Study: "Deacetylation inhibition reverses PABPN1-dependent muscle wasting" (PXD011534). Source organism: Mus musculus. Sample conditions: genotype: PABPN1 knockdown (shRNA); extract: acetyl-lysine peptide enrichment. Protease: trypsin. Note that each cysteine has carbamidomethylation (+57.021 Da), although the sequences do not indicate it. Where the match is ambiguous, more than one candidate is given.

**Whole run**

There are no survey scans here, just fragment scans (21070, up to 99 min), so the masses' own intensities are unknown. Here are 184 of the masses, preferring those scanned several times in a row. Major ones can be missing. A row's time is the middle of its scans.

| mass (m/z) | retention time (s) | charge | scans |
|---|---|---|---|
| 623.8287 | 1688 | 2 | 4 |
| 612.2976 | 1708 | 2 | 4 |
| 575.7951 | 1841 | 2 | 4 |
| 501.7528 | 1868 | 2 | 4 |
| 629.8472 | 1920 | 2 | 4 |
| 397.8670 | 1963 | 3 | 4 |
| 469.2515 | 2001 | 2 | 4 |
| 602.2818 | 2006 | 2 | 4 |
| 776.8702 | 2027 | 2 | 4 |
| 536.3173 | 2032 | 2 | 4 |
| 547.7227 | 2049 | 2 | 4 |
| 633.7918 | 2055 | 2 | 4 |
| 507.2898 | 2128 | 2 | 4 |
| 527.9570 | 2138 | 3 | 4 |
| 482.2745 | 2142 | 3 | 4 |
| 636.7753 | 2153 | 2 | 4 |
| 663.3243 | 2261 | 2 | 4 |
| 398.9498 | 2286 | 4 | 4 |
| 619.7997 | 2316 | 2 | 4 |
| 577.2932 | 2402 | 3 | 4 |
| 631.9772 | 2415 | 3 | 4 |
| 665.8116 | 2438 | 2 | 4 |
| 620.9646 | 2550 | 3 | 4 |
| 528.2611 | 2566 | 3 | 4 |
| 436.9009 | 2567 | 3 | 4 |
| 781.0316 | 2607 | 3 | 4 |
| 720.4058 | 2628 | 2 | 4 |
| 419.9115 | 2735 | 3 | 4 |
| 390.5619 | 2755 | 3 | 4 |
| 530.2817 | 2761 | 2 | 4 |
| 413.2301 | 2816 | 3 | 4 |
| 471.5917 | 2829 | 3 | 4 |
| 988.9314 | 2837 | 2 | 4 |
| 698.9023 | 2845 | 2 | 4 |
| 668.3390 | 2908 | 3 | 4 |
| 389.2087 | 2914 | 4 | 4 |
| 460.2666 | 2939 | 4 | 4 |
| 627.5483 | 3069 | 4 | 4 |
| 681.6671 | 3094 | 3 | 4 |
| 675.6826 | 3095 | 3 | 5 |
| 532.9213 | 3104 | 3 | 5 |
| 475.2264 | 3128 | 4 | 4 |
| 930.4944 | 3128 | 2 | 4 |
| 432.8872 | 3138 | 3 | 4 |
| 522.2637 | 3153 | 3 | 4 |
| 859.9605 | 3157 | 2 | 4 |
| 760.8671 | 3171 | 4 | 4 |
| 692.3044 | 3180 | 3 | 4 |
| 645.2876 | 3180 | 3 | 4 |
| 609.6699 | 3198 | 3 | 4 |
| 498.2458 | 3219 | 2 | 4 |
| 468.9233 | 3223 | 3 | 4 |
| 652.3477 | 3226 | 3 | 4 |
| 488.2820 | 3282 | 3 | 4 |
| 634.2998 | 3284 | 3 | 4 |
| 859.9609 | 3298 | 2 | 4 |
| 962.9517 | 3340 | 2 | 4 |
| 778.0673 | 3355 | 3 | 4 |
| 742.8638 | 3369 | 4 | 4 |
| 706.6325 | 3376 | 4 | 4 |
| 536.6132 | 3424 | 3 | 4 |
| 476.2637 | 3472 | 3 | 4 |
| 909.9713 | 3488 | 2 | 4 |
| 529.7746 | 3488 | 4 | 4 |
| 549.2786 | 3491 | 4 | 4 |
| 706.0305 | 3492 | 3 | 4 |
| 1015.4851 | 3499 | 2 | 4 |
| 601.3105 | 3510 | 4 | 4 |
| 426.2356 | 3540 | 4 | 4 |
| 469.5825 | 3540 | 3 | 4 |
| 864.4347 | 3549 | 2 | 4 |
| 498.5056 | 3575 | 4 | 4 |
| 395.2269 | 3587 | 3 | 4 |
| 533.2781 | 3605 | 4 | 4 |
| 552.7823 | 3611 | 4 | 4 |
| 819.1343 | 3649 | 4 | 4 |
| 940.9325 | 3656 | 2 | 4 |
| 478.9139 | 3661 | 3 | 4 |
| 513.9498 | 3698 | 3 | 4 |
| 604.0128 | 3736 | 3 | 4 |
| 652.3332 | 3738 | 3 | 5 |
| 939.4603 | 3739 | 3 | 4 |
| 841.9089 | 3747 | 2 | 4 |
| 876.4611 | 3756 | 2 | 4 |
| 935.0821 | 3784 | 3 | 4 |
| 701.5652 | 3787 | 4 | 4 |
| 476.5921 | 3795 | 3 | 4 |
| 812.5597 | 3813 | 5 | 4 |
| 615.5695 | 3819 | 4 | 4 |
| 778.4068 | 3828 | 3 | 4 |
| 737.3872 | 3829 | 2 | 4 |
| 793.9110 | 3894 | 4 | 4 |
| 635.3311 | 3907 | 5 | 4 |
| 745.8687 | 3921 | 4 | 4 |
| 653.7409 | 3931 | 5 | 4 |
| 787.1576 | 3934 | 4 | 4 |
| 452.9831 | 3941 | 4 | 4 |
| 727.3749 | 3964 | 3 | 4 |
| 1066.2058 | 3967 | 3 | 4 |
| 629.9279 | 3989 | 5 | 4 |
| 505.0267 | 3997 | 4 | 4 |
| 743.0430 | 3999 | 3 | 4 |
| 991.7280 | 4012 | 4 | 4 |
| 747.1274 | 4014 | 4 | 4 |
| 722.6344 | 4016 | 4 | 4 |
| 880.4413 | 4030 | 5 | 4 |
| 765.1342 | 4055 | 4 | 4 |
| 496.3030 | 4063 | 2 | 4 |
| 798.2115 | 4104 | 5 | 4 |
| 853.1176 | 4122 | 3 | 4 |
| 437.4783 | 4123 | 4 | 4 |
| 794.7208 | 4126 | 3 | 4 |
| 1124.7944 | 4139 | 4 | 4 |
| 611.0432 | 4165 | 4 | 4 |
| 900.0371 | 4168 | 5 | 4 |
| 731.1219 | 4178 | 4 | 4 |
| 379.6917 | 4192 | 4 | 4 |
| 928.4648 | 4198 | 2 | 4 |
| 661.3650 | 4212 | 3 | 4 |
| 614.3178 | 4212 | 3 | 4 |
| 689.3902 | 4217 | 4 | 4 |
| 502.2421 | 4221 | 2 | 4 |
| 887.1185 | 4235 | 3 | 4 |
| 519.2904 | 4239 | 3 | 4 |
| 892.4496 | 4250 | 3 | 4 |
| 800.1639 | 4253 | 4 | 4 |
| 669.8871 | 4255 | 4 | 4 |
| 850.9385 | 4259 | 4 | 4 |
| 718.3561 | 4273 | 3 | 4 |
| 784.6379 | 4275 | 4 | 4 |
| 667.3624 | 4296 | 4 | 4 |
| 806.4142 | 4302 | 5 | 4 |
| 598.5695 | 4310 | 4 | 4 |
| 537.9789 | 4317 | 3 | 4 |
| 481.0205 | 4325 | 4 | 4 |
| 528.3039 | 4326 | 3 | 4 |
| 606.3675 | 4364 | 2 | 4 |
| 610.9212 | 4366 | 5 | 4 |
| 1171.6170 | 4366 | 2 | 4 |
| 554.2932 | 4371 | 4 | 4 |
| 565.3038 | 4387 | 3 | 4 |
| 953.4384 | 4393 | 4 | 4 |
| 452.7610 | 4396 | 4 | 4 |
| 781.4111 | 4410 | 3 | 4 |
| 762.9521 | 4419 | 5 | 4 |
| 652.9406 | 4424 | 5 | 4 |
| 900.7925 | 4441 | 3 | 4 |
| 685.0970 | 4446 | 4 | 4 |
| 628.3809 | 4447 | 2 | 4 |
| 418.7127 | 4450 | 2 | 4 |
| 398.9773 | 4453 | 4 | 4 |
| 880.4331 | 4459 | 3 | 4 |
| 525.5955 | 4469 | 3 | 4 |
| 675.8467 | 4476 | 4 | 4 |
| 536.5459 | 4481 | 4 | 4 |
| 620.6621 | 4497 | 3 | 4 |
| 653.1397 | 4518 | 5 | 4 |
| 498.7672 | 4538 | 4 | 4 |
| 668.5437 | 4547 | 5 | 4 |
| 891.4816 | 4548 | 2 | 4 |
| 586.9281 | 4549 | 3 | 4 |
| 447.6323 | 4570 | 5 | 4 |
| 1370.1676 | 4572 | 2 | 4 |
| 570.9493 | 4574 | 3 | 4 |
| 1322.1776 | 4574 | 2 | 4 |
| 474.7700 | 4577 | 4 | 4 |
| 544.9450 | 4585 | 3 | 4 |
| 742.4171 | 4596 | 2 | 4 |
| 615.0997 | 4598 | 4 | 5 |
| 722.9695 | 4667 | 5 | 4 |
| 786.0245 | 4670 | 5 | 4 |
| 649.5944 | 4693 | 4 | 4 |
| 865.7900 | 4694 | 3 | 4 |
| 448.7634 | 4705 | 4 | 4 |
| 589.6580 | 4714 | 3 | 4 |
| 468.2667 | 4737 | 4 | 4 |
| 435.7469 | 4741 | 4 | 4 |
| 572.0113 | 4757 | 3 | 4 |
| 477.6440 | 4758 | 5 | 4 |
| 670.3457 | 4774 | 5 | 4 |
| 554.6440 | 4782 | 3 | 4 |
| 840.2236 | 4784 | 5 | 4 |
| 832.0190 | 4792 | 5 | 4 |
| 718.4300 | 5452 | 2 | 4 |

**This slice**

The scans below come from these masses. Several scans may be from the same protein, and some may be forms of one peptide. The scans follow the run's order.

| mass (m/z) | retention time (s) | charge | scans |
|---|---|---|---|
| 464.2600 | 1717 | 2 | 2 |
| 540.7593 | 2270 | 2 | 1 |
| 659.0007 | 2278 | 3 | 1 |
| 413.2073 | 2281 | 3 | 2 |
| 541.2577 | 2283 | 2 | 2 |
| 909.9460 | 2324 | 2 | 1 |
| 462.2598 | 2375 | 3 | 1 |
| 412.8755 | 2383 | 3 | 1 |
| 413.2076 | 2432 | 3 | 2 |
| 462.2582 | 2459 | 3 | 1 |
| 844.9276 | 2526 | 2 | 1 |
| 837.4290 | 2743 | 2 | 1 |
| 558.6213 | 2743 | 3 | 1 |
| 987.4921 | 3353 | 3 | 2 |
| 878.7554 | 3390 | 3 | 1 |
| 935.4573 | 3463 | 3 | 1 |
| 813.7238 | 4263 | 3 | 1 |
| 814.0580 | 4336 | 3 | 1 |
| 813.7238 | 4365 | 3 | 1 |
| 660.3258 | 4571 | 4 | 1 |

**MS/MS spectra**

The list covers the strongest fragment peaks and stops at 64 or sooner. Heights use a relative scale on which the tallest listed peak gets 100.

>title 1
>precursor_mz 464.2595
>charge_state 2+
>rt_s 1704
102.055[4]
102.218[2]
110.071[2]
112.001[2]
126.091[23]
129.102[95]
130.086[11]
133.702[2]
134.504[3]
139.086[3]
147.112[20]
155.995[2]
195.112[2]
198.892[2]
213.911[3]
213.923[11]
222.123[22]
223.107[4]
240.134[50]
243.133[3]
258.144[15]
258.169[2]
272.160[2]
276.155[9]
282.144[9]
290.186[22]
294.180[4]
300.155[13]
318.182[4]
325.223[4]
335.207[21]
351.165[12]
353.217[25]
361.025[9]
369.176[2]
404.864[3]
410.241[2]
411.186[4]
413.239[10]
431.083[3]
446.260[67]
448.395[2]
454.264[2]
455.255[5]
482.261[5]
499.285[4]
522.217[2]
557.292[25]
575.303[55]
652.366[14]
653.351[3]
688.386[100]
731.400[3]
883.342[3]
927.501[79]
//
ID: (pyro)-QKLEK(ac)EK (prob. 0.99)
Source protein: Myosin-4 (Myh4, Q5SX39) (or a close relative)
Labelled peaks:
102.055 → Imm-E
126.091 → Imm-K(ac)-NH3
129.102 → y1-H2O
130.086 → y1-NH3
147.112 → y1
222.123 → b2-H2O
223.107 → b2-NH3
240.134 → b2
243.133 → internal-LE
258.144 → y2-H2O
272.160 → internal-EK(ac)-CO
276.155 → y2
282.144 → internal-EK(ac)-H2O
300.155 → internal-EK(ac)
325.223 → a3
335.207 → b3-H2O
353.217 → b3
413.239 → internal-LEK(ac)
446.260 → y3
454.264 → a4
455.255 → precursor-H2O++
482.261 → b4
557.292 → y4-H2O
575.303 → y4
652.366 → b5
688.386 → y5

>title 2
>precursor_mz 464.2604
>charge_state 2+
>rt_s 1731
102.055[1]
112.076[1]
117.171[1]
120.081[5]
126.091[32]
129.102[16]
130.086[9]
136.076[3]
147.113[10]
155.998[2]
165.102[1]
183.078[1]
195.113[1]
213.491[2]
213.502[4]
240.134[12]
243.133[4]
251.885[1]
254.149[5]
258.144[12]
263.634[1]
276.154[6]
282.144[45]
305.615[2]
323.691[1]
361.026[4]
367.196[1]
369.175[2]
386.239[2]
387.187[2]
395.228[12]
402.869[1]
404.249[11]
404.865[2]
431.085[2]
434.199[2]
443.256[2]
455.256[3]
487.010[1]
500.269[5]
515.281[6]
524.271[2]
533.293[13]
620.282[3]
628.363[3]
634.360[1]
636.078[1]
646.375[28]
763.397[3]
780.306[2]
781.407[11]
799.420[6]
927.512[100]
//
ID: (pyro)-QK(ac)LEKEK (prob. 0.99)
Source protein: Myosin-4 (Myh4, Q5SX39) (or a close relative)
Labelled peaks:
102.055 → Imm-E
126.091 → Imm-K(ac)-NH3
129.102 → y1-H2O
130.086 → y1-NH3
147.113 → y1
243.133 → internal-LE
254.149 → a2
258.144 → y2-H2O
276.154 → y2
282.144 → b2
323.691 → y5++
369.175 → internal-EKE-H2O
386.239 → y3-H2O
387.187 → internal-EKE
395.228 → b3
404.249 → y3
455.256 → precursor-H2O++
500.269 → internal-LEKE
515.281 → y4-H2O
524.271 → b4
533.293 → y4
628.363 → y5-H2O
634.360 → b5-H2O
646.375 → y5
763.397 → b6-H2O
781.407 → b6
927.512 → precursor

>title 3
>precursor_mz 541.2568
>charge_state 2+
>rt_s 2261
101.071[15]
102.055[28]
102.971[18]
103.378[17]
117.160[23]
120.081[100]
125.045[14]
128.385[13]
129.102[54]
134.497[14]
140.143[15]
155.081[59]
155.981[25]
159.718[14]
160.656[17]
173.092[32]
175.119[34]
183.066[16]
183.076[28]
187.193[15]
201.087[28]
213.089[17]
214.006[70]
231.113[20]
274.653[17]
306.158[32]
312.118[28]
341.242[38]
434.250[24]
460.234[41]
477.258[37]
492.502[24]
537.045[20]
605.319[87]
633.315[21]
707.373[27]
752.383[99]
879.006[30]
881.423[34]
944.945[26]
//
ID: EAEFQK(carb)MR (prob. 0.90)
Source protein: Myosin-4 (Myh4, Q5SX39) (or a close relative)
Labelled peaks:
101.071 → Imm-Q
102.055 → a1
120.081 → Imm-F
173.092 → a2
175.119 → y1
183.076 → b2-H2O
201.087 → b2
306.158 → y2
312.118 → b3-H2O
460.234 → y3-NH3
477.258 → y3
605.319 → y4
752.383 → y5
881.423 → y6

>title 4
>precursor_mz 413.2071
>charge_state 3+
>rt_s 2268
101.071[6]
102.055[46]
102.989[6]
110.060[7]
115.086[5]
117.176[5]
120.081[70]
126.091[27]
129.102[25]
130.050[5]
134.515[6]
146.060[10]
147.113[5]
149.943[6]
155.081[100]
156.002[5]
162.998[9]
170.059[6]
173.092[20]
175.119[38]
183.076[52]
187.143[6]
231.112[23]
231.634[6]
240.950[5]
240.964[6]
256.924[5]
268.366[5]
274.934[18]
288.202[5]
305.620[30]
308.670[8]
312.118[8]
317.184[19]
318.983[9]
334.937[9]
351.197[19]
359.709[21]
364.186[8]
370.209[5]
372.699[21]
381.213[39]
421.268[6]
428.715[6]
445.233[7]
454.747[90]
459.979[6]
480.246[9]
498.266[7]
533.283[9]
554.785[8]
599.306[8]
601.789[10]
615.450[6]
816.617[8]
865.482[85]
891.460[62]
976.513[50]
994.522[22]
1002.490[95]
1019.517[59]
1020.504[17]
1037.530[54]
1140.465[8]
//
ID: EAEFQK(carb)MRR (prob. 0.90)
Source protein: Myosin-4 (Myh4, Q5SX39) (or a close relative)
Labelled peaks:
101.071 → Imm-Q
102.055 → a1
120.081 → Imm-F
173.092 → a2
175.119 → y1
183.076 → b2-H2O
231.634 → y3++
308.670 → y4-NH3++
312.118 → b3-H2O
317.184 → y4++
372.699 → y5-NH3++
381.213 → y5++
445.233 → y3-NH3
454.747 → y6++
554.785 → y8++
891.460 → y6-NH3
1019.517 → y7-H2O
1020.504 → y7-NH3
1037.530 → y7

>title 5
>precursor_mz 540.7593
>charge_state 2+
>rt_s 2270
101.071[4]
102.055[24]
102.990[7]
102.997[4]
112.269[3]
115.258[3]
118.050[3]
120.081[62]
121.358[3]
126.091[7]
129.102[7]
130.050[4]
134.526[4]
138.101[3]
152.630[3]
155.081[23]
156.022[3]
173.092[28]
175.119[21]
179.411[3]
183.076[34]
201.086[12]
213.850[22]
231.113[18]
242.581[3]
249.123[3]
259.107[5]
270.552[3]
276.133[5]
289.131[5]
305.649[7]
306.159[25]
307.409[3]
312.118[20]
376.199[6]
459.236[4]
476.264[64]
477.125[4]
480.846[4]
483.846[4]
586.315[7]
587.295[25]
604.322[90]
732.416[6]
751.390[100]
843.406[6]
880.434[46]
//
Relative to scan 3, this peptide measures about 0.99 Da lighter. Shared peaks include scan 3's b2, y1 and y2. Moved by the same mass: scan 3's y3 to 476.264, y4 to 604.322, y5 to 751.390, y6 to 880.434.
ID: EAEFQK(ac)MR (prob. 0.99)
Source protein: Myosin-4 (Myh4, Q5SX39) (or a close relative)
Labelled peaks:
101.071 → Imm-Q
102.055 → a1
120.081 → Imm-F
126.091 → Imm-K(ac)-NH3
173.092 → a2
175.119 → y1
183.076 → b2-H2O
201.086 → b2
276.133 → internal-FQ
289.131 → y2-NH3
306.159 → y2
312.118 → b3-H2O
376.199 → y5++
459.236 → y3-NH3
476.264 → y3
586.315 → y4-H2O
587.295 → y4-NH3
604.322 → y4
751.390 → y5
880.434 → y6

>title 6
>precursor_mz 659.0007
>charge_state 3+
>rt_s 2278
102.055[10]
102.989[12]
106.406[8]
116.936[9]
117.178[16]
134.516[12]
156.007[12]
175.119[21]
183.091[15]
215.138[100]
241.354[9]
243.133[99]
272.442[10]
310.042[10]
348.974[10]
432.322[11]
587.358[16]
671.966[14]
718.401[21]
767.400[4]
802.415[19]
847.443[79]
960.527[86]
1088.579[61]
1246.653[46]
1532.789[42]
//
ID: LEEAGGATSAQIEMNK(ac)KR (prob. 0.65) or LEEAGGATSAQIEMNKK(ac)R (prob. 0.35)
Too few site-determining ions to place the modification firmly.
Source protein: Myosin-4 (Myh4, Q5SX39) (or a close relative)
Labelled peaks (best match):
102.055 → Imm-E
175.119 → y1
215.138 → a2
243.133 → b2
587.358 → y4
718.401 → y5
802.415 → y15++
847.443 → y6
960.527 → y7
1088.579 → y8
1246.653 → y10
1532.789 → y14

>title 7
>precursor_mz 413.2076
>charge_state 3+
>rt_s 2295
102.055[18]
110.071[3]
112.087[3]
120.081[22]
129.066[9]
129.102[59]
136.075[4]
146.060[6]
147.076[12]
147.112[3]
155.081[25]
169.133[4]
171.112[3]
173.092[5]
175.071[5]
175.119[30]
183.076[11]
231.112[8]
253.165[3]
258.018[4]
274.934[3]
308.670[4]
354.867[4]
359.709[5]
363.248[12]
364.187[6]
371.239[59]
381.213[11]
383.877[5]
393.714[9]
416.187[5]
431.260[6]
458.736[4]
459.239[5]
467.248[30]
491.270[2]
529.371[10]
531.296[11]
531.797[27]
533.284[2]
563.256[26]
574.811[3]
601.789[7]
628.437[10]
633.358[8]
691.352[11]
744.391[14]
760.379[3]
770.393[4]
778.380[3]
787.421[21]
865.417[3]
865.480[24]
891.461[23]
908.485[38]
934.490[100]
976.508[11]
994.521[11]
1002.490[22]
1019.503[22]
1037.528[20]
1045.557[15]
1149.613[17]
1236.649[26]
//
The same precursor as scan 4 and at about the same time. Shared peaks include scan 4's y1, y5++ and y7.
ID: EAEFQK(carb)MRR (prob. 0.85) or none of these (prob. 0.15)
Source protein: Myosin-4 (Myh4, Q5SX39) (or a close relative)
Labelled peaks:
102.055 → a1
112.087 → Imm-R-NH3
120.081 → Imm-F
173.092 → a2
175.119 → y1
183.076 → b2-H2O
308.670 → y4-NH3++
381.213 → y5++
633.358 → y4
744.391 → y5-NH3
891.461 → y6-NH3
908.485 → y6
1037.528 → y7

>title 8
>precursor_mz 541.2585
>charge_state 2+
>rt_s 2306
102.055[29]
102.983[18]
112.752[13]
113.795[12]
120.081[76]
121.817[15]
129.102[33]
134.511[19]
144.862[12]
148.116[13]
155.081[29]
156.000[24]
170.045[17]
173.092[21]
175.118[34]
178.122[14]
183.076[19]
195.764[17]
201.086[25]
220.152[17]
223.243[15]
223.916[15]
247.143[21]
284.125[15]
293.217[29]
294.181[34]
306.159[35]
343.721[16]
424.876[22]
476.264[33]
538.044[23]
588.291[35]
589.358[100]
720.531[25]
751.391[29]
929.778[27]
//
ID: EAEFQK(ac)MR isolated at M+1 (prob. 0.99)
Source protein: Myosin-4 (Myh4, Q5SX39) (or a close relative)
Labelled peaks:
102.055 → a1
120.081 → Imm-F
173.092 → a2
175.118 → y1
183.076 → b2-H2O
201.086 → b2
306.159 → y2
476.264 → y3
751.391 → y5

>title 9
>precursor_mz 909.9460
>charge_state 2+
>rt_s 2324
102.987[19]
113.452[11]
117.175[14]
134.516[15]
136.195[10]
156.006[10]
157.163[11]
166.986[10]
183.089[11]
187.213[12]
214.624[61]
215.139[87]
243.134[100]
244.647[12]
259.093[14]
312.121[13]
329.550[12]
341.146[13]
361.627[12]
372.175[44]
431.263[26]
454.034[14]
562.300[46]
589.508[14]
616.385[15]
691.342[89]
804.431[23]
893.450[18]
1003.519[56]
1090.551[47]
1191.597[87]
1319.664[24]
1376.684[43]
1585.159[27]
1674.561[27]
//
ID: LEEAGGATSAQIEMNK(ac)K (prob. 0.95)
Source protein: Myosin-4 (Myh4, Q5SX39) (or a close relative)
Labelled peaks:
215.139 → a2
243.134 → b2
259.093 → internal-EE
372.175 → b3
431.263 → y3
562.300 → y4
691.342 → y5
804.431 → y6
1003.519 → y8
1090.551 → y9
1191.597 → y10
1319.664 → y12
1376.684 → y13

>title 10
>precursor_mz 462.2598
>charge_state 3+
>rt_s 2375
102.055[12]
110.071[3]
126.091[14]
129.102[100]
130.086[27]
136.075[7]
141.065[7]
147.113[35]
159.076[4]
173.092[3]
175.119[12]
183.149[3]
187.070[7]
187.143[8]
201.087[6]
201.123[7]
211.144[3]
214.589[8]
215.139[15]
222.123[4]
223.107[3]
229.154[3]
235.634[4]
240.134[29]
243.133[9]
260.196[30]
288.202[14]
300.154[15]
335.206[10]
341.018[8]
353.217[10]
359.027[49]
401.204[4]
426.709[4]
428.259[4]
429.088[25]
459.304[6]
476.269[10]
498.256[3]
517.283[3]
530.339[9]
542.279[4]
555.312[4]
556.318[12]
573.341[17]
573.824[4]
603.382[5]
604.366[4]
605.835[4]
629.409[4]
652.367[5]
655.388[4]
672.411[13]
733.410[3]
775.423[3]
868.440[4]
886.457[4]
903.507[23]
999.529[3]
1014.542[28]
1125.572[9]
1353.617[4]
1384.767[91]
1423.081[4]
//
Relative to scan 1, the neutral mass is about 457.25 Da heavier. The peaks in common include that scan's b2, b3, b5 and y1. Shifted by that mass: that scan's y2 to 733.410 (y6 here), y3 to 903.507 (y7 here).
ID: (pyro)-QKLEK(ac)EKSELK (prob. 0.98)
Source protein: Myosin-4 (Myh4, Q5SX39) (or a close relative)
Labelled peaks:
102.055 → Imm-E
126.091 → Imm-K(ac)-NH3
129.102 → y1-H2O
130.086 → y1-NH3
147.113 → y1
222.123 → b2-H2O
223.107 → b2-NH3
240.134 → b2
260.196 → y2
335.206 → b3-H2O
353.217 → b3
476.269 → y4
542.279 → internal-LEK(ac)E
604.366 → y5
652.367 → b5
733.410 → y6
903.507 → y7
1014.542 → y8-H2O
1125.572 → b9
1384.767 → precursor

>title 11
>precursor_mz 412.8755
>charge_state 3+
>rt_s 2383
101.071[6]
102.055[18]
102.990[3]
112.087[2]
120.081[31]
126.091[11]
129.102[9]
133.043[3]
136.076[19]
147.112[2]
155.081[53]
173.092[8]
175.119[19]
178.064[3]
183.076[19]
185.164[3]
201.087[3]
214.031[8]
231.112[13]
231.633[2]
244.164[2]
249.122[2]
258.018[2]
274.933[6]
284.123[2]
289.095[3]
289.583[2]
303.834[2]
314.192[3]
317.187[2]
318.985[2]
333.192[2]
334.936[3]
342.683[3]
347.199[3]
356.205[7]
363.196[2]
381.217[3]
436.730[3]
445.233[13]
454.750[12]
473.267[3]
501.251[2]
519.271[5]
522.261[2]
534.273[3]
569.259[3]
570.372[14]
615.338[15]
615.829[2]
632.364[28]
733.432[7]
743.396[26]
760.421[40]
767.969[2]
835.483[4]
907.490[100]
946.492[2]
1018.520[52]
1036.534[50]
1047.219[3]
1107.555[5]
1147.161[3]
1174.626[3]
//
Against scan 5, this peptide measures about 156.10 Da heavier. Recurring here: scan 5's b2 and y1. Moved by the same mass: scan 5's y3 to 632.364 (y4 here), y4 to 760.421 (y5 here), y5 to 907.490 (y6 here), y6 to 1036.534 (y7 here).
ID: EAEFQK(ac)MRR (prob. 0.99)
Source protein: Myosin-4 (Myh4, Q5SX39) (or a close relative)
Labelled peaks:
101.071 → Imm-Q
102.055 → a1
112.087 → Imm-R-NH3
120.081 → Imm-F
126.091 → Imm-K(ac)-NH3
173.092 → a2
175.119 → y1
183.076 → b2-H2O
201.087 → b2
231.633 → y3++
314.192 → y2-NH3
445.233 → y3-NH3
615.338 → y4-NH3
632.364 → y4
743.396 → y5-NH3
760.421 → y5
907.490 → y6
1018.520 → y7-H2O
1036.534 → y7

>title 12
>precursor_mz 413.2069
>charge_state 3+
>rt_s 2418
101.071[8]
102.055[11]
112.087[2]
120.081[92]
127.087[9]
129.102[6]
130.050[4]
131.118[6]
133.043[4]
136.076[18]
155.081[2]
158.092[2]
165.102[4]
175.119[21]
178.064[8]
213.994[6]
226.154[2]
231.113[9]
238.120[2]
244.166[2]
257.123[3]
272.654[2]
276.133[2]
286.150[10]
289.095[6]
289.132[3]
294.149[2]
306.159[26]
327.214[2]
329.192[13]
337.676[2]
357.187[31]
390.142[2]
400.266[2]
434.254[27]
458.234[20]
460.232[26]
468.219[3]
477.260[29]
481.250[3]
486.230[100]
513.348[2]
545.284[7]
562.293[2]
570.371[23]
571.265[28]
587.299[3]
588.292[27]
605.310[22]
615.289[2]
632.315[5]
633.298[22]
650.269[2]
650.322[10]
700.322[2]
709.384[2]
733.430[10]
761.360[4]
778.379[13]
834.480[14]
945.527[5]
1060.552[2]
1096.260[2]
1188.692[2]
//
ID: REAEFQK(ac)MR isolated at M+1 (prob. 0.80) or REAEFQ(deam)K(ac)MR (prob. 0.10)
The extra dalton could be deamidation or an isotope peak.
Source protein: Myosin-4 (Myh4, Q5SX39) (or a close relative)
Labelled peaks (best match):
101.071 → Imm-Q
102.055 → Imm-E
112.087 → Imm-R-NH3
120.081 → Imm-F
158.092 → y1-NH3
175.119 → y1
276.133 → internal-FQ
286.150 → b2
289.132 → y2-NH3
294.149 → y4-NH3++
306.159 → y2
329.192 → a3
357.187 → b3
458.234 → a4
468.219 → b4-H2O
486.230 → b4
587.299 → y4-NH3
615.289 → b5-H2O
633.298 → b5
761.360 → b6

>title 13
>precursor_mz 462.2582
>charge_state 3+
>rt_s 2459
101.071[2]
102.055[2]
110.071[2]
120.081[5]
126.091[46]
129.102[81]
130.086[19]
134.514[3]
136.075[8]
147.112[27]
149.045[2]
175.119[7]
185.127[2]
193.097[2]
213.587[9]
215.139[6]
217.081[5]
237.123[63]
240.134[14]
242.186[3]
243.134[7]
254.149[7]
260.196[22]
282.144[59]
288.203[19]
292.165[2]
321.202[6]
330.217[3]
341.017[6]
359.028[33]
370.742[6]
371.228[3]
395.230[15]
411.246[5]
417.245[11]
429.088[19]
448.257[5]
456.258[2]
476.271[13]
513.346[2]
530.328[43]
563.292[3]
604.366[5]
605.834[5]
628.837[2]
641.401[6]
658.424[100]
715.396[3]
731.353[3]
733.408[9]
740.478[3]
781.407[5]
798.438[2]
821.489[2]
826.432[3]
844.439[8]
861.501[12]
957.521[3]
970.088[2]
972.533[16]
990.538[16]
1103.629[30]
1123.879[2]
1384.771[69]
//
Same precursor as scan 10. A modification may sit on another residue here, which would move the fragments between the two sites. Recurring here: scan 10's y1, y2, y4, y5 and y6.
ID: (pyro)-QK(ac)LEKEKSELK (prob. 0.99)
Source protein: Myosin-4 (Myh4, Q5SX39) (or a close relative)
Labelled peaks:
101.071 → Imm-Q
102.055 → Imm-E
126.091 → Imm-K(ac)-NH3
129.102 → y1-H2O
130.086 → y1-NH3
147.112 → y1
242.186 → y2-H2O
254.149 → a2
260.196 → y2
282.144 → b2
371.228 → y3-H2O
395.230 → b3
456.258 → precursor-H2O+++
476.271 → y4
563.292 → b9++
604.366 → y5
715.396 → y6-H2O
733.408 → y6
781.407 → b6
861.501 → y7
972.533 → y8-H2O
990.538 → y8
1103.629 → y9
1384.771 → precursor

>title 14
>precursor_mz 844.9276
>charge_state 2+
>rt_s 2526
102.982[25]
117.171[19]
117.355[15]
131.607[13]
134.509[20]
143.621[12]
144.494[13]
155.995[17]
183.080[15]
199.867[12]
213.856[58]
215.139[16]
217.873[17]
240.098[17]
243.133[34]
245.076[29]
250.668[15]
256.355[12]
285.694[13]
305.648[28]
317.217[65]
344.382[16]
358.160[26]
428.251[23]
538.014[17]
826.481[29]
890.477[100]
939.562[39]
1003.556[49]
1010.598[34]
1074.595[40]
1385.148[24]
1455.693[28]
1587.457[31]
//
ID: IEDEQALGM(ox)QLQK(ac)K (prob. 0.70) or IEDEQALGM(ox)QLQKK(ac) (prob. 0.20)
Too few site-determining ions to place the modification firmly.
Source protein: Myosin-4 (Myh4, Q5SX39) (or a close relative)
Labelled peaks (best match):
215.139 → a2
243.133 → b2
317.217 → y2
358.160 → b3
428.251 → y3-NH3
826.481 → y7-CH4SO
890.477 → y7
939.562 → y8-CH4SO
1003.556 → y8
1010.598 → y9-CH4SO
1074.595 → y9

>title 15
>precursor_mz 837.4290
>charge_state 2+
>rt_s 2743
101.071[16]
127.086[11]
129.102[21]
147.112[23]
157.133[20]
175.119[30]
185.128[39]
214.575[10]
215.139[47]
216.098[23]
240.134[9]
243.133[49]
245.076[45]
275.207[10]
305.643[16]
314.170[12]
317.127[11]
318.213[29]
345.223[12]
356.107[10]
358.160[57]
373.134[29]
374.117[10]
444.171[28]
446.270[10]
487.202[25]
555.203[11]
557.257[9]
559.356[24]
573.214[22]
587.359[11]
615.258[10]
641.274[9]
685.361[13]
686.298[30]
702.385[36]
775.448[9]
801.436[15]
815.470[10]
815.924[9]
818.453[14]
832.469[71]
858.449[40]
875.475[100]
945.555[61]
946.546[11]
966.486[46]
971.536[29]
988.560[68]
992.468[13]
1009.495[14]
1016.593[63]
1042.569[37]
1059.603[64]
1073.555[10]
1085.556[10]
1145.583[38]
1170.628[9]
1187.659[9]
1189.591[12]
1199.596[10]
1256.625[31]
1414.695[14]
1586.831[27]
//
ID: IEDEQALGMQLQK(carb)K (prob. 0.90)
Source protein: Myosin-4 (Myh4, Q5SX39) (or a close relative)
Labelled peaks:
101.071 → Imm-Q
129.102 → y1-H2O
147.112 → y1
157.133 → internal-AL-CO
185.128 → internal-AL
215.139 → a2
243.133 → b2
245.076 → internal-ED
317.127 → internal-GMQ
318.213 → y2
356.107 → internal-EDE-H2O
358.160 → b3
373.134 → internal-DEQ
374.117 → internal-EDE
444.171 → internal-DEQA
446.270 → y3
487.202 → b4
559.356 → y4
615.258 → b5
686.298 → b6
818.453 → y6
858.449 → y7-NH3
875.475 → y7
971.536 → y8-NH3
988.560 → y8
1042.569 → y9-NH3
1059.603 → y9
1170.628 → y10-NH3
1187.659 → y10
1414.695 → y12-NH3

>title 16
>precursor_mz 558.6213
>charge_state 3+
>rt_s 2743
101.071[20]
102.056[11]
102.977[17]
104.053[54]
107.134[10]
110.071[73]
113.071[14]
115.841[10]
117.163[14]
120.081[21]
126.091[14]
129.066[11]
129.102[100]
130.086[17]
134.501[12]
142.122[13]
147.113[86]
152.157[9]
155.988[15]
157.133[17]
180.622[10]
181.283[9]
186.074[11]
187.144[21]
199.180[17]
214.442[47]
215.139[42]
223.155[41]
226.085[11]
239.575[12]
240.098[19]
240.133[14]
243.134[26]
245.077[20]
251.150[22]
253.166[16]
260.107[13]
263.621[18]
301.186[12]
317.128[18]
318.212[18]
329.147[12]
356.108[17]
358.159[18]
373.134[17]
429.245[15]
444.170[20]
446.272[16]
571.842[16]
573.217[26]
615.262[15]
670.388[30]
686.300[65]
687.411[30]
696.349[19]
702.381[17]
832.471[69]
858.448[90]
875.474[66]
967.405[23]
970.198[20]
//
The same neutral mass as scan 15, in a different charge state and at about the same time. The peaks in common include scan 15's b2, b3, b5, b6, y1, y2, y3 and y7.
ID: IEDEQALGMQLQK(carb)K (prob. 0.90)
Source protein: Myosin-4 (Myh4, Q5SX39) (or a close relative)
Labelled peaks:
101.071 → Imm-Q
102.056 → Imm-E
104.053 → Imm-M
129.102 → y1-H2O
130.086 → y1-NH3
147.113 → y1
215.139 → a2
243.134 → b2
301.186 → y2-NH3
317.128 → internal-GMQ
318.212 → y2
329.147 → internal-EQA
358.159 → b3
373.134 → internal-DEQ
429.245 → y3-NH3
444.170 → internal-DEQA
446.272 → y3
615.262 → b5
670.388 → y5-NH3
686.300 → b6
687.411 → y5
858.448 → y7-NH3
875.474 → y7

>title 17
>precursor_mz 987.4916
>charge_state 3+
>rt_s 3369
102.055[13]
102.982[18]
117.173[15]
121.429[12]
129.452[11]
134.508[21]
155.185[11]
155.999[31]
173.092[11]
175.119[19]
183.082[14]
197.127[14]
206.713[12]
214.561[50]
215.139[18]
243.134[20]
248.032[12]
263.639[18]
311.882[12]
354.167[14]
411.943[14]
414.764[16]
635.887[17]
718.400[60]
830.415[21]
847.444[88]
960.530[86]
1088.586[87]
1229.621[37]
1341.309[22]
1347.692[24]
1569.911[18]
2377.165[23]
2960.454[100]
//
ID: ELEEISERLEEAGGATSAQIEMNK(ac)KR (prob. 0.60) or ELEEISERLEEAGGATSAQIEMNKK(ac)R (prob. 0.30)
Too few site-determining ions to place the modification firmly.
Source protein: Myosin-4 (Myh4, Q5SX39) (or a close relative)
Labelled peaks (best match):
102.055 → a1
173.092 → internal-AT
175.119 → y1
215.139 → a2
243.134 → b2
354.167 → b3-H2O
718.400 → y5
830.415 → y6-NH3
847.444 → y6
960.530 → y7
1088.586 → y8
1229.621 → y10-NH3
1347.692 → y11
2960.454 → precursor

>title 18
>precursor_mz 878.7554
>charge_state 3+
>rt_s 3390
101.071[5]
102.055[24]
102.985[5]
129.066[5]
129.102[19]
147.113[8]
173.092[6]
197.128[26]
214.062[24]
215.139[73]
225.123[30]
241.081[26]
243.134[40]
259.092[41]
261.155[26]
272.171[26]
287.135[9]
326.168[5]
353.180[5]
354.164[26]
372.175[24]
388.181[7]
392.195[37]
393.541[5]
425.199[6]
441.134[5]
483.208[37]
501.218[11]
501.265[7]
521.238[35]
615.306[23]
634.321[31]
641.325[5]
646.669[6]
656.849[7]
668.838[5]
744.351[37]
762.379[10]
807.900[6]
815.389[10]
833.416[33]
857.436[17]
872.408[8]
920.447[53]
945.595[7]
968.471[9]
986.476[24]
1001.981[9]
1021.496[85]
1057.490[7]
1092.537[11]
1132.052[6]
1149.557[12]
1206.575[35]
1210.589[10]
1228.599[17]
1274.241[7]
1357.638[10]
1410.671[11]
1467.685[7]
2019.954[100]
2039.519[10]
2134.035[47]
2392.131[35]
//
ID: ELEEISERLEEAGGATSAQIEMNK (prob. 0.99)
Source protein: Myosin-4 (Myh4, Q5SX39) (or a close relative)
Labelled peaks:
101.071 → Imm-Q
102.055 → a1
129.066 → internal-AG
129.102 → y1-H2O
147.113 → y1
173.092 → internal-AT
215.139 → a2
225.123 → b2-H2O
241.081 → internal-EE-H2O
243.134 → b2
259.092 → internal-EE
261.155 → y2
287.135 → internal-SAQ
354.164 → b3-H2O
372.175 → b3
388.181 → internal-TSAQ
392.195 → y3
483.208 → b4-H2O
501.218 → b4
521.238 → y4
634.321 → y5
762.379 → y6
833.416 → y7
920.447 → y8
968.471 → b8-H2O
986.476 → b8
1001.981 → y19-H2O++
1021.496 → y9
1092.537 → y10
1132.052 → y21++
1149.557 → y11
1206.575 → y12
1210.589 → b10-H2O
1228.599 → b10
1357.638 → b11
1410.671 → b12-H2O
1467.685 → b13-H2O
2134.035 → y20
2392.131 → y22

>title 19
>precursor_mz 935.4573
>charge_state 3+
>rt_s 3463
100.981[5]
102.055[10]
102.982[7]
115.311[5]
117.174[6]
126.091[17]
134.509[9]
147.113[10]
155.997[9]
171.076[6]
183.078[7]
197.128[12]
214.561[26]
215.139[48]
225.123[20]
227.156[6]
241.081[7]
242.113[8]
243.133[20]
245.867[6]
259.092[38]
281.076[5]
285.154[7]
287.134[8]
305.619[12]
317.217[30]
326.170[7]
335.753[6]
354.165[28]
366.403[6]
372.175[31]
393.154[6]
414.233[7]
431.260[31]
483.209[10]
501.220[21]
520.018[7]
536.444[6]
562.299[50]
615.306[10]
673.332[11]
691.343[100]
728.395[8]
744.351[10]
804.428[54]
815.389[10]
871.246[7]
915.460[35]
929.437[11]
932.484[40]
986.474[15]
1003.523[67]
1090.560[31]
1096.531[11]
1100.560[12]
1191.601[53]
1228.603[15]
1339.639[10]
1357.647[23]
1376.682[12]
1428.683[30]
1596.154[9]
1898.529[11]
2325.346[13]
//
Relative to scan 9, this peptide measures about 985.47 Da heavier. Recurring here: that scan's y3, y4, y5, y6, y8, y9, y10 and y13. Moved by the same mass: scan 9's b2 to 1228.603 (b10 here), b3 to 1357.647 (b11 here).
ID: ELEEISERLEEAGGATSAQIEMNK(ac)K (prob. 0.99)
Source protein: Myosin-4 (Myh4, Q5SX39) (or a close relative)
Labelled peaks:
102.055 → a1
126.091 → Imm-K(ac)-NH3
147.113 → y1
215.139 → a2
225.123 → b2-H2O
241.081 → internal-EE-H2O
243.133 → b2
259.092 → internal-EE
285.154 → internal-NK(ac)
287.134 → internal-SAQ
317.217 → y2
354.165 → b3-H2O
372.175 → b3
414.233 → y3-NH3
431.260 → y3
483.209 → b4-H2O
501.220 → b4
562.299 → y4
673.332 → y5-H2O
691.343 → y5
804.428 → y6
915.460 → y7-NH3
932.484 → y7
986.474 → b8
1003.523 → y8
1090.560 → y9
1191.601 → y10
1228.603 → b10
1339.639 → b11-H2O
1357.647 → b11
1376.682 → y13
1428.683 → b12

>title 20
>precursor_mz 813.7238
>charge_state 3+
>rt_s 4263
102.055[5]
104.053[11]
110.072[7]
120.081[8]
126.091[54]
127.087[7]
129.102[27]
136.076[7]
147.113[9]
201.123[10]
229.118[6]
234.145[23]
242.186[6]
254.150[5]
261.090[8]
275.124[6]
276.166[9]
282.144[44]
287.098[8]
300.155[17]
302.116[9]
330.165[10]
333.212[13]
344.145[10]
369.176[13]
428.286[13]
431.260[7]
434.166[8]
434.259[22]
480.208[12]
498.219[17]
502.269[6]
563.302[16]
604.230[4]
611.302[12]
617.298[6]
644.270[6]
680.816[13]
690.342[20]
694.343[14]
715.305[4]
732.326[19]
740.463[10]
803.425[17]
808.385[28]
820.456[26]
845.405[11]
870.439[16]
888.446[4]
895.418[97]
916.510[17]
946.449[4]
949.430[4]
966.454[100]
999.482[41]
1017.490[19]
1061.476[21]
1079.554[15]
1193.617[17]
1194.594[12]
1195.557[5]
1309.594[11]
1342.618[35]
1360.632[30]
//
ID: EK(ac)SELKMEIDDLASNMETVSK (prob. 0.99)
Source protein: Myosin-4 (Myh4, Q5SX39)
Labelled peaks:
102.055 → a1
104.053 → Imm-M
126.091 → Imm-K(ac)-NH3
129.102 → y1-H2O
147.113 → y1
201.123 → internal-TV
229.118 → internal-ID
234.145 → y2
242.186 → internal-LK
261.090 → internal-ME
282.144 → b2-H2O
300.155 → b2
330.165 → internal-SEL
333.212 → y3
344.145 → internal-IDD
369.176 → b3-H2O
434.259 → y4
498.219 → b4-H2O
502.269 → internal-ELKM
563.302 → y5
611.302 → b5-H2O
680.816 → b11++
694.343 → y6
808.385 → y7
870.439 → b7-H2O
888.446 → b7
895.418 → y8
949.430 → y9-NH3
966.454 → y9
999.482 → b8-H2O
1017.490 → b8
1309.594 → y12
1342.618 → b11-H2O
1360.632 → b11
Likely interfering peptide: STMINYLLGLEDTR, 2+, precursor 813.41. Ions: y2 276.166, y6 690.342, y7 803.425, y8 916.510, y10 1193.617

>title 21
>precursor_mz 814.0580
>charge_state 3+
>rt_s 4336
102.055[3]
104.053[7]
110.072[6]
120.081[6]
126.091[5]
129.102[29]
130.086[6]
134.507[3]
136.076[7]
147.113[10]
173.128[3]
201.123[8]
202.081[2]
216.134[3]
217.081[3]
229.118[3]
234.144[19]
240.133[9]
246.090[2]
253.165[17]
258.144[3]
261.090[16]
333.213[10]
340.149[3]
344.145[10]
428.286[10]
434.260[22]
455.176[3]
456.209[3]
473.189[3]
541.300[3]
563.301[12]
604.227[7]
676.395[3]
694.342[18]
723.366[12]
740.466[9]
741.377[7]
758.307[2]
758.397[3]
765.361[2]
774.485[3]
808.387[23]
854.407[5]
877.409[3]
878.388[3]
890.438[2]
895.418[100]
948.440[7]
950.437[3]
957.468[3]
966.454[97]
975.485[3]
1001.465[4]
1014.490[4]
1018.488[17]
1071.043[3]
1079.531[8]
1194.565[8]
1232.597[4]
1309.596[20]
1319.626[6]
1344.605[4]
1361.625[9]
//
Relative to scan 20, the neutral mass is about 1.00 Da heavier. The peaks in common include that scan's y3, y4, y5, y6, y7, y8, y9 and y12. Shifted by that mass: that scan's b8 to 1018.488, b11 to 1361.625.
ID: EKSELK(carb)MEIDDLASNMETVSK (prob. 0.90)
Source protein: Myosin-4 (Myh4, Q5SX39)
Labelled peaks:
102.055 → a1
104.053 → Imm-M
129.102 → y1-H2O
130.086 → y1-NH3
147.113 → y1
173.128 → internal-TV-CO
201.123 → internal-TV
202.081 → internal-SN
216.134 → y2-H2O
217.081 → internal-SE
229.118 → internal-ID
234.144 → y2
240.133 → b2-H2O
246.090 → internal-NM
258.144 → b2
261.090 → internal-ME
333.213 → y3
344.145 → internal-IDD
434.260 → y4
456.209 → b4-H2O
473.189 → internal-EIDD
563.301 → y5
694.342 → y6
741.377 → b6-NH3
758.397 → b6
808.387 → y7
877.409 → y8-H2O
878.388 → y8-NH3
895.418 → y8
948.440 → y9-H2O
966.454 → y9
1001.465 → b8-NH3
1018.488 → b8
1079.531 → y10
1194.565 → y11
1309.596 → y12
1344.605 → b11-NH3
1361.625 → b11

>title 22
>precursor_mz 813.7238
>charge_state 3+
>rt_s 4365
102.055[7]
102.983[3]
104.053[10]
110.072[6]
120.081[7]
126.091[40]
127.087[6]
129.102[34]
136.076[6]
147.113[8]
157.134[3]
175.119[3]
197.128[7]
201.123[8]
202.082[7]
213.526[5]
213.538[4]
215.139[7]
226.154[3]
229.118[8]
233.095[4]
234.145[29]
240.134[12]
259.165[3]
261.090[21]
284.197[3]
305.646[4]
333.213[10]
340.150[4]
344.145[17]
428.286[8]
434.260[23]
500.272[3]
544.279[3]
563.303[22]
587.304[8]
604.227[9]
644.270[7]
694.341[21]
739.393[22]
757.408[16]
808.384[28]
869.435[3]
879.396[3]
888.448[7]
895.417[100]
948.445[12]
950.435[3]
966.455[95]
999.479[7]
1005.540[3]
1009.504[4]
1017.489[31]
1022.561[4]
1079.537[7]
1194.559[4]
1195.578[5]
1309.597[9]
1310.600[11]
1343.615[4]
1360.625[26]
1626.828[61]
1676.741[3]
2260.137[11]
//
The same precursor as scan 20, but 2 min later. A modification may sit on another residue here, which would move the fragments between the two sites. Shared peaks include scan 20's y3, y4, y5, y6, y7, y8, y9 and y12.
ID: EKSELK(ac)MEIDDLASNMETVSK (prob. 0.99)
Source protein: Myosin-4 (Myh4, Q5SX39)
Labelled peaks:
102.055 → a1
104.053 → Imm-M
126.091 → Imm-K(ac)-NH3
129.102 → y1-H2O
147.113 → y1
201.123 → internal-TV
202.082 → internal-SN
229.118 → internal-ID
233.095 → internal-ME-CO
234.145 → y2
240.134 → b2-H2O
261.090 → internal-ME
284.197 → internal-LK(ac)
333.213 → y3
344.145 → internal-IDD
434.260 → y4
500.272 → internal-SELK(ac)
544.279 → internal-ELK(ac)M
563.303 → y5
587.304 → b5
694.341 → y6
739.393 → b6-H2O
757.408 → b6
808.384 → y7
888.448 → b7
895.417 → y8
948.445 → y9-H2O
966.455 → y9
999.479 → b8-H2O
1017.489 → b8
1079.537 → y10
1194.559 → y11
1309.597 → y12
1310.600 → y12 13C
1360.625 → b11

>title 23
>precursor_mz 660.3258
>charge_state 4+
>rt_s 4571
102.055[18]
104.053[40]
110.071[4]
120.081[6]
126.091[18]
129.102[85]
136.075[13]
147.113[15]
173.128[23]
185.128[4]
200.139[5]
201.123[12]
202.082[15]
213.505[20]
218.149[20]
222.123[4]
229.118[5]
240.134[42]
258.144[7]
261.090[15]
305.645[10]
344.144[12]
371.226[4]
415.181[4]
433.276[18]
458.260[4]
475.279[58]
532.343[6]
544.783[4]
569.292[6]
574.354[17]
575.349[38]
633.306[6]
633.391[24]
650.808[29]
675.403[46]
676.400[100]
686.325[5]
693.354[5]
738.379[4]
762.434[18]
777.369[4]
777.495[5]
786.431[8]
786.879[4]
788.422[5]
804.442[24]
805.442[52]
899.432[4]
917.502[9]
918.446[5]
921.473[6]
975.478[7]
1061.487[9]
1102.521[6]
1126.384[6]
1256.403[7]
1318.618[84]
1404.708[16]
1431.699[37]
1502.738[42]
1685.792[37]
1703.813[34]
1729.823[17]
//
ID: EKSELKMEIDDLASNMETVSK(ac)AK (prob. 0.99)
Source protein: Myosin-4 (Myh4, Q5SX39)
Labelled peaks:
102.055 → a1
104.053 → Imm-M
126.091 → Imm-K(ac)-NH3
129.102 → y1-H2O
147.113 → y1
185.128 → internal-LA
200.139 → y2-H2O
201.123 → y2-NH3
202.082 → internal-SN
218.149 → y2
229.118 → internal-ID
240.134 → b2-H2O
258.144 → b2
261.090 → internal-ME
344.144 → internal-IDD
371.226 → y3-NH3
415.181 → internal-DDLA
458.260 → y4-NH3
544.783 → b9++
569.292 → b5-H2O
574.354 → y5
650.808 → b11-H2O++
675.403 → y6
786.431 → y7-H2O
786.879 → b14-NH3++
804.442 → y7
975.478 → b8
1318.618 → b11
1431.699 → b12
1502.738 → b13
1685.792 → b15-H2O
1703.813 → b15

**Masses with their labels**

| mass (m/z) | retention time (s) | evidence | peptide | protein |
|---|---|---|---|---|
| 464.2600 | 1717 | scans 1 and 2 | (pyro)-QKLEK(ac)EK | Myh4 (or a close relative) |
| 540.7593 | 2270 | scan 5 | EAEFQK(ac)MR | Myh4 (or a close relative) |
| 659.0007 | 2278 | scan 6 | LEEAGGATSAQIEMNK(ac)KR (site uncertain) | Myh4 (or a close relative) |
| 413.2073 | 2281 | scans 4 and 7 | EAEFQK(carb)MRR | Myh4 (or a close relative) |
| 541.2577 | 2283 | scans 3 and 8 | EAEFQK(ac)MR isolated at M+1 | Myh4 (or a close relative) |
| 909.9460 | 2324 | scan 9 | LEEAGGATSAQIEMNK(ac)K | Myh4 (or a close relative) |
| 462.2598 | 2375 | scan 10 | (pyro)-QKLEK(ac)EKSELK | Myh4 (or a close relative) |
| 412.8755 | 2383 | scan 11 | EAEFQK(ac)MRR | Myh4 (or a close relative) |
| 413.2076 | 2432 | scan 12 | REAEFQK(ac)MR isolated at M+1 (uncertain) | Myh4 (or a close relative) |
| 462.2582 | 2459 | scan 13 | (pyro)-QK(ac)LEKEKSELK | Myh4 (or a close relative) |
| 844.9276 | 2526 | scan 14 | IEDEQALGM(ox)QLQK(ac)K (site uncertain) | Myh4 (or a close relative) |
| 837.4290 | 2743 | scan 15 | IEDEQALGMQLQK(carb)K | Myh4 (or a close relative) |
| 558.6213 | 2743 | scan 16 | IEDEQALGMQLQK(carb)K | Myh4 (or a close relative) |
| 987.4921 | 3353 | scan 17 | ELEEISERLEEAGGATSAQIEMNK(ac)KR (site uncertain) | Myh4 (or a close relative) |
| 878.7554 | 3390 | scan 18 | ELEEISERLEEAGGATSAQIEMNK | Myh4 (or a close relative) |
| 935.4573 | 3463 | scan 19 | ELEEISERLEEAGGATSAQIEMNK(ac)K | Myh4 (or a close relative) |
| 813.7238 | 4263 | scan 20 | EK(ac)SELKMEIDDLASNMETVSK | Myh4 |
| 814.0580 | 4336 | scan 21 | EKSELK(carb)MEIDDLASNMETVSK | Myh4 |
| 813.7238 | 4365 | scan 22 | EKSELK(ac)MEIDDLASNMETVSK | Myh4 |
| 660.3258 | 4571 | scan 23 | EKSELKMEIDDLASNMETVSK(ac)AK | Myh4 |

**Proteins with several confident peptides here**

- Scans 1, 2, 3, 4, 5, 6, 7, 8, 9, 10, 11, 12, 13, 14, 15, 16, 17, 18, 19, 20, 21, 22 and 23: 13 peptides of Myosin-4 (Myh4, Q5SX39). These scans cover residues 1098-1111, 1146-1180 and 1219-1246 of its 1939 residues. 11 of the peptides could also come from a close relative.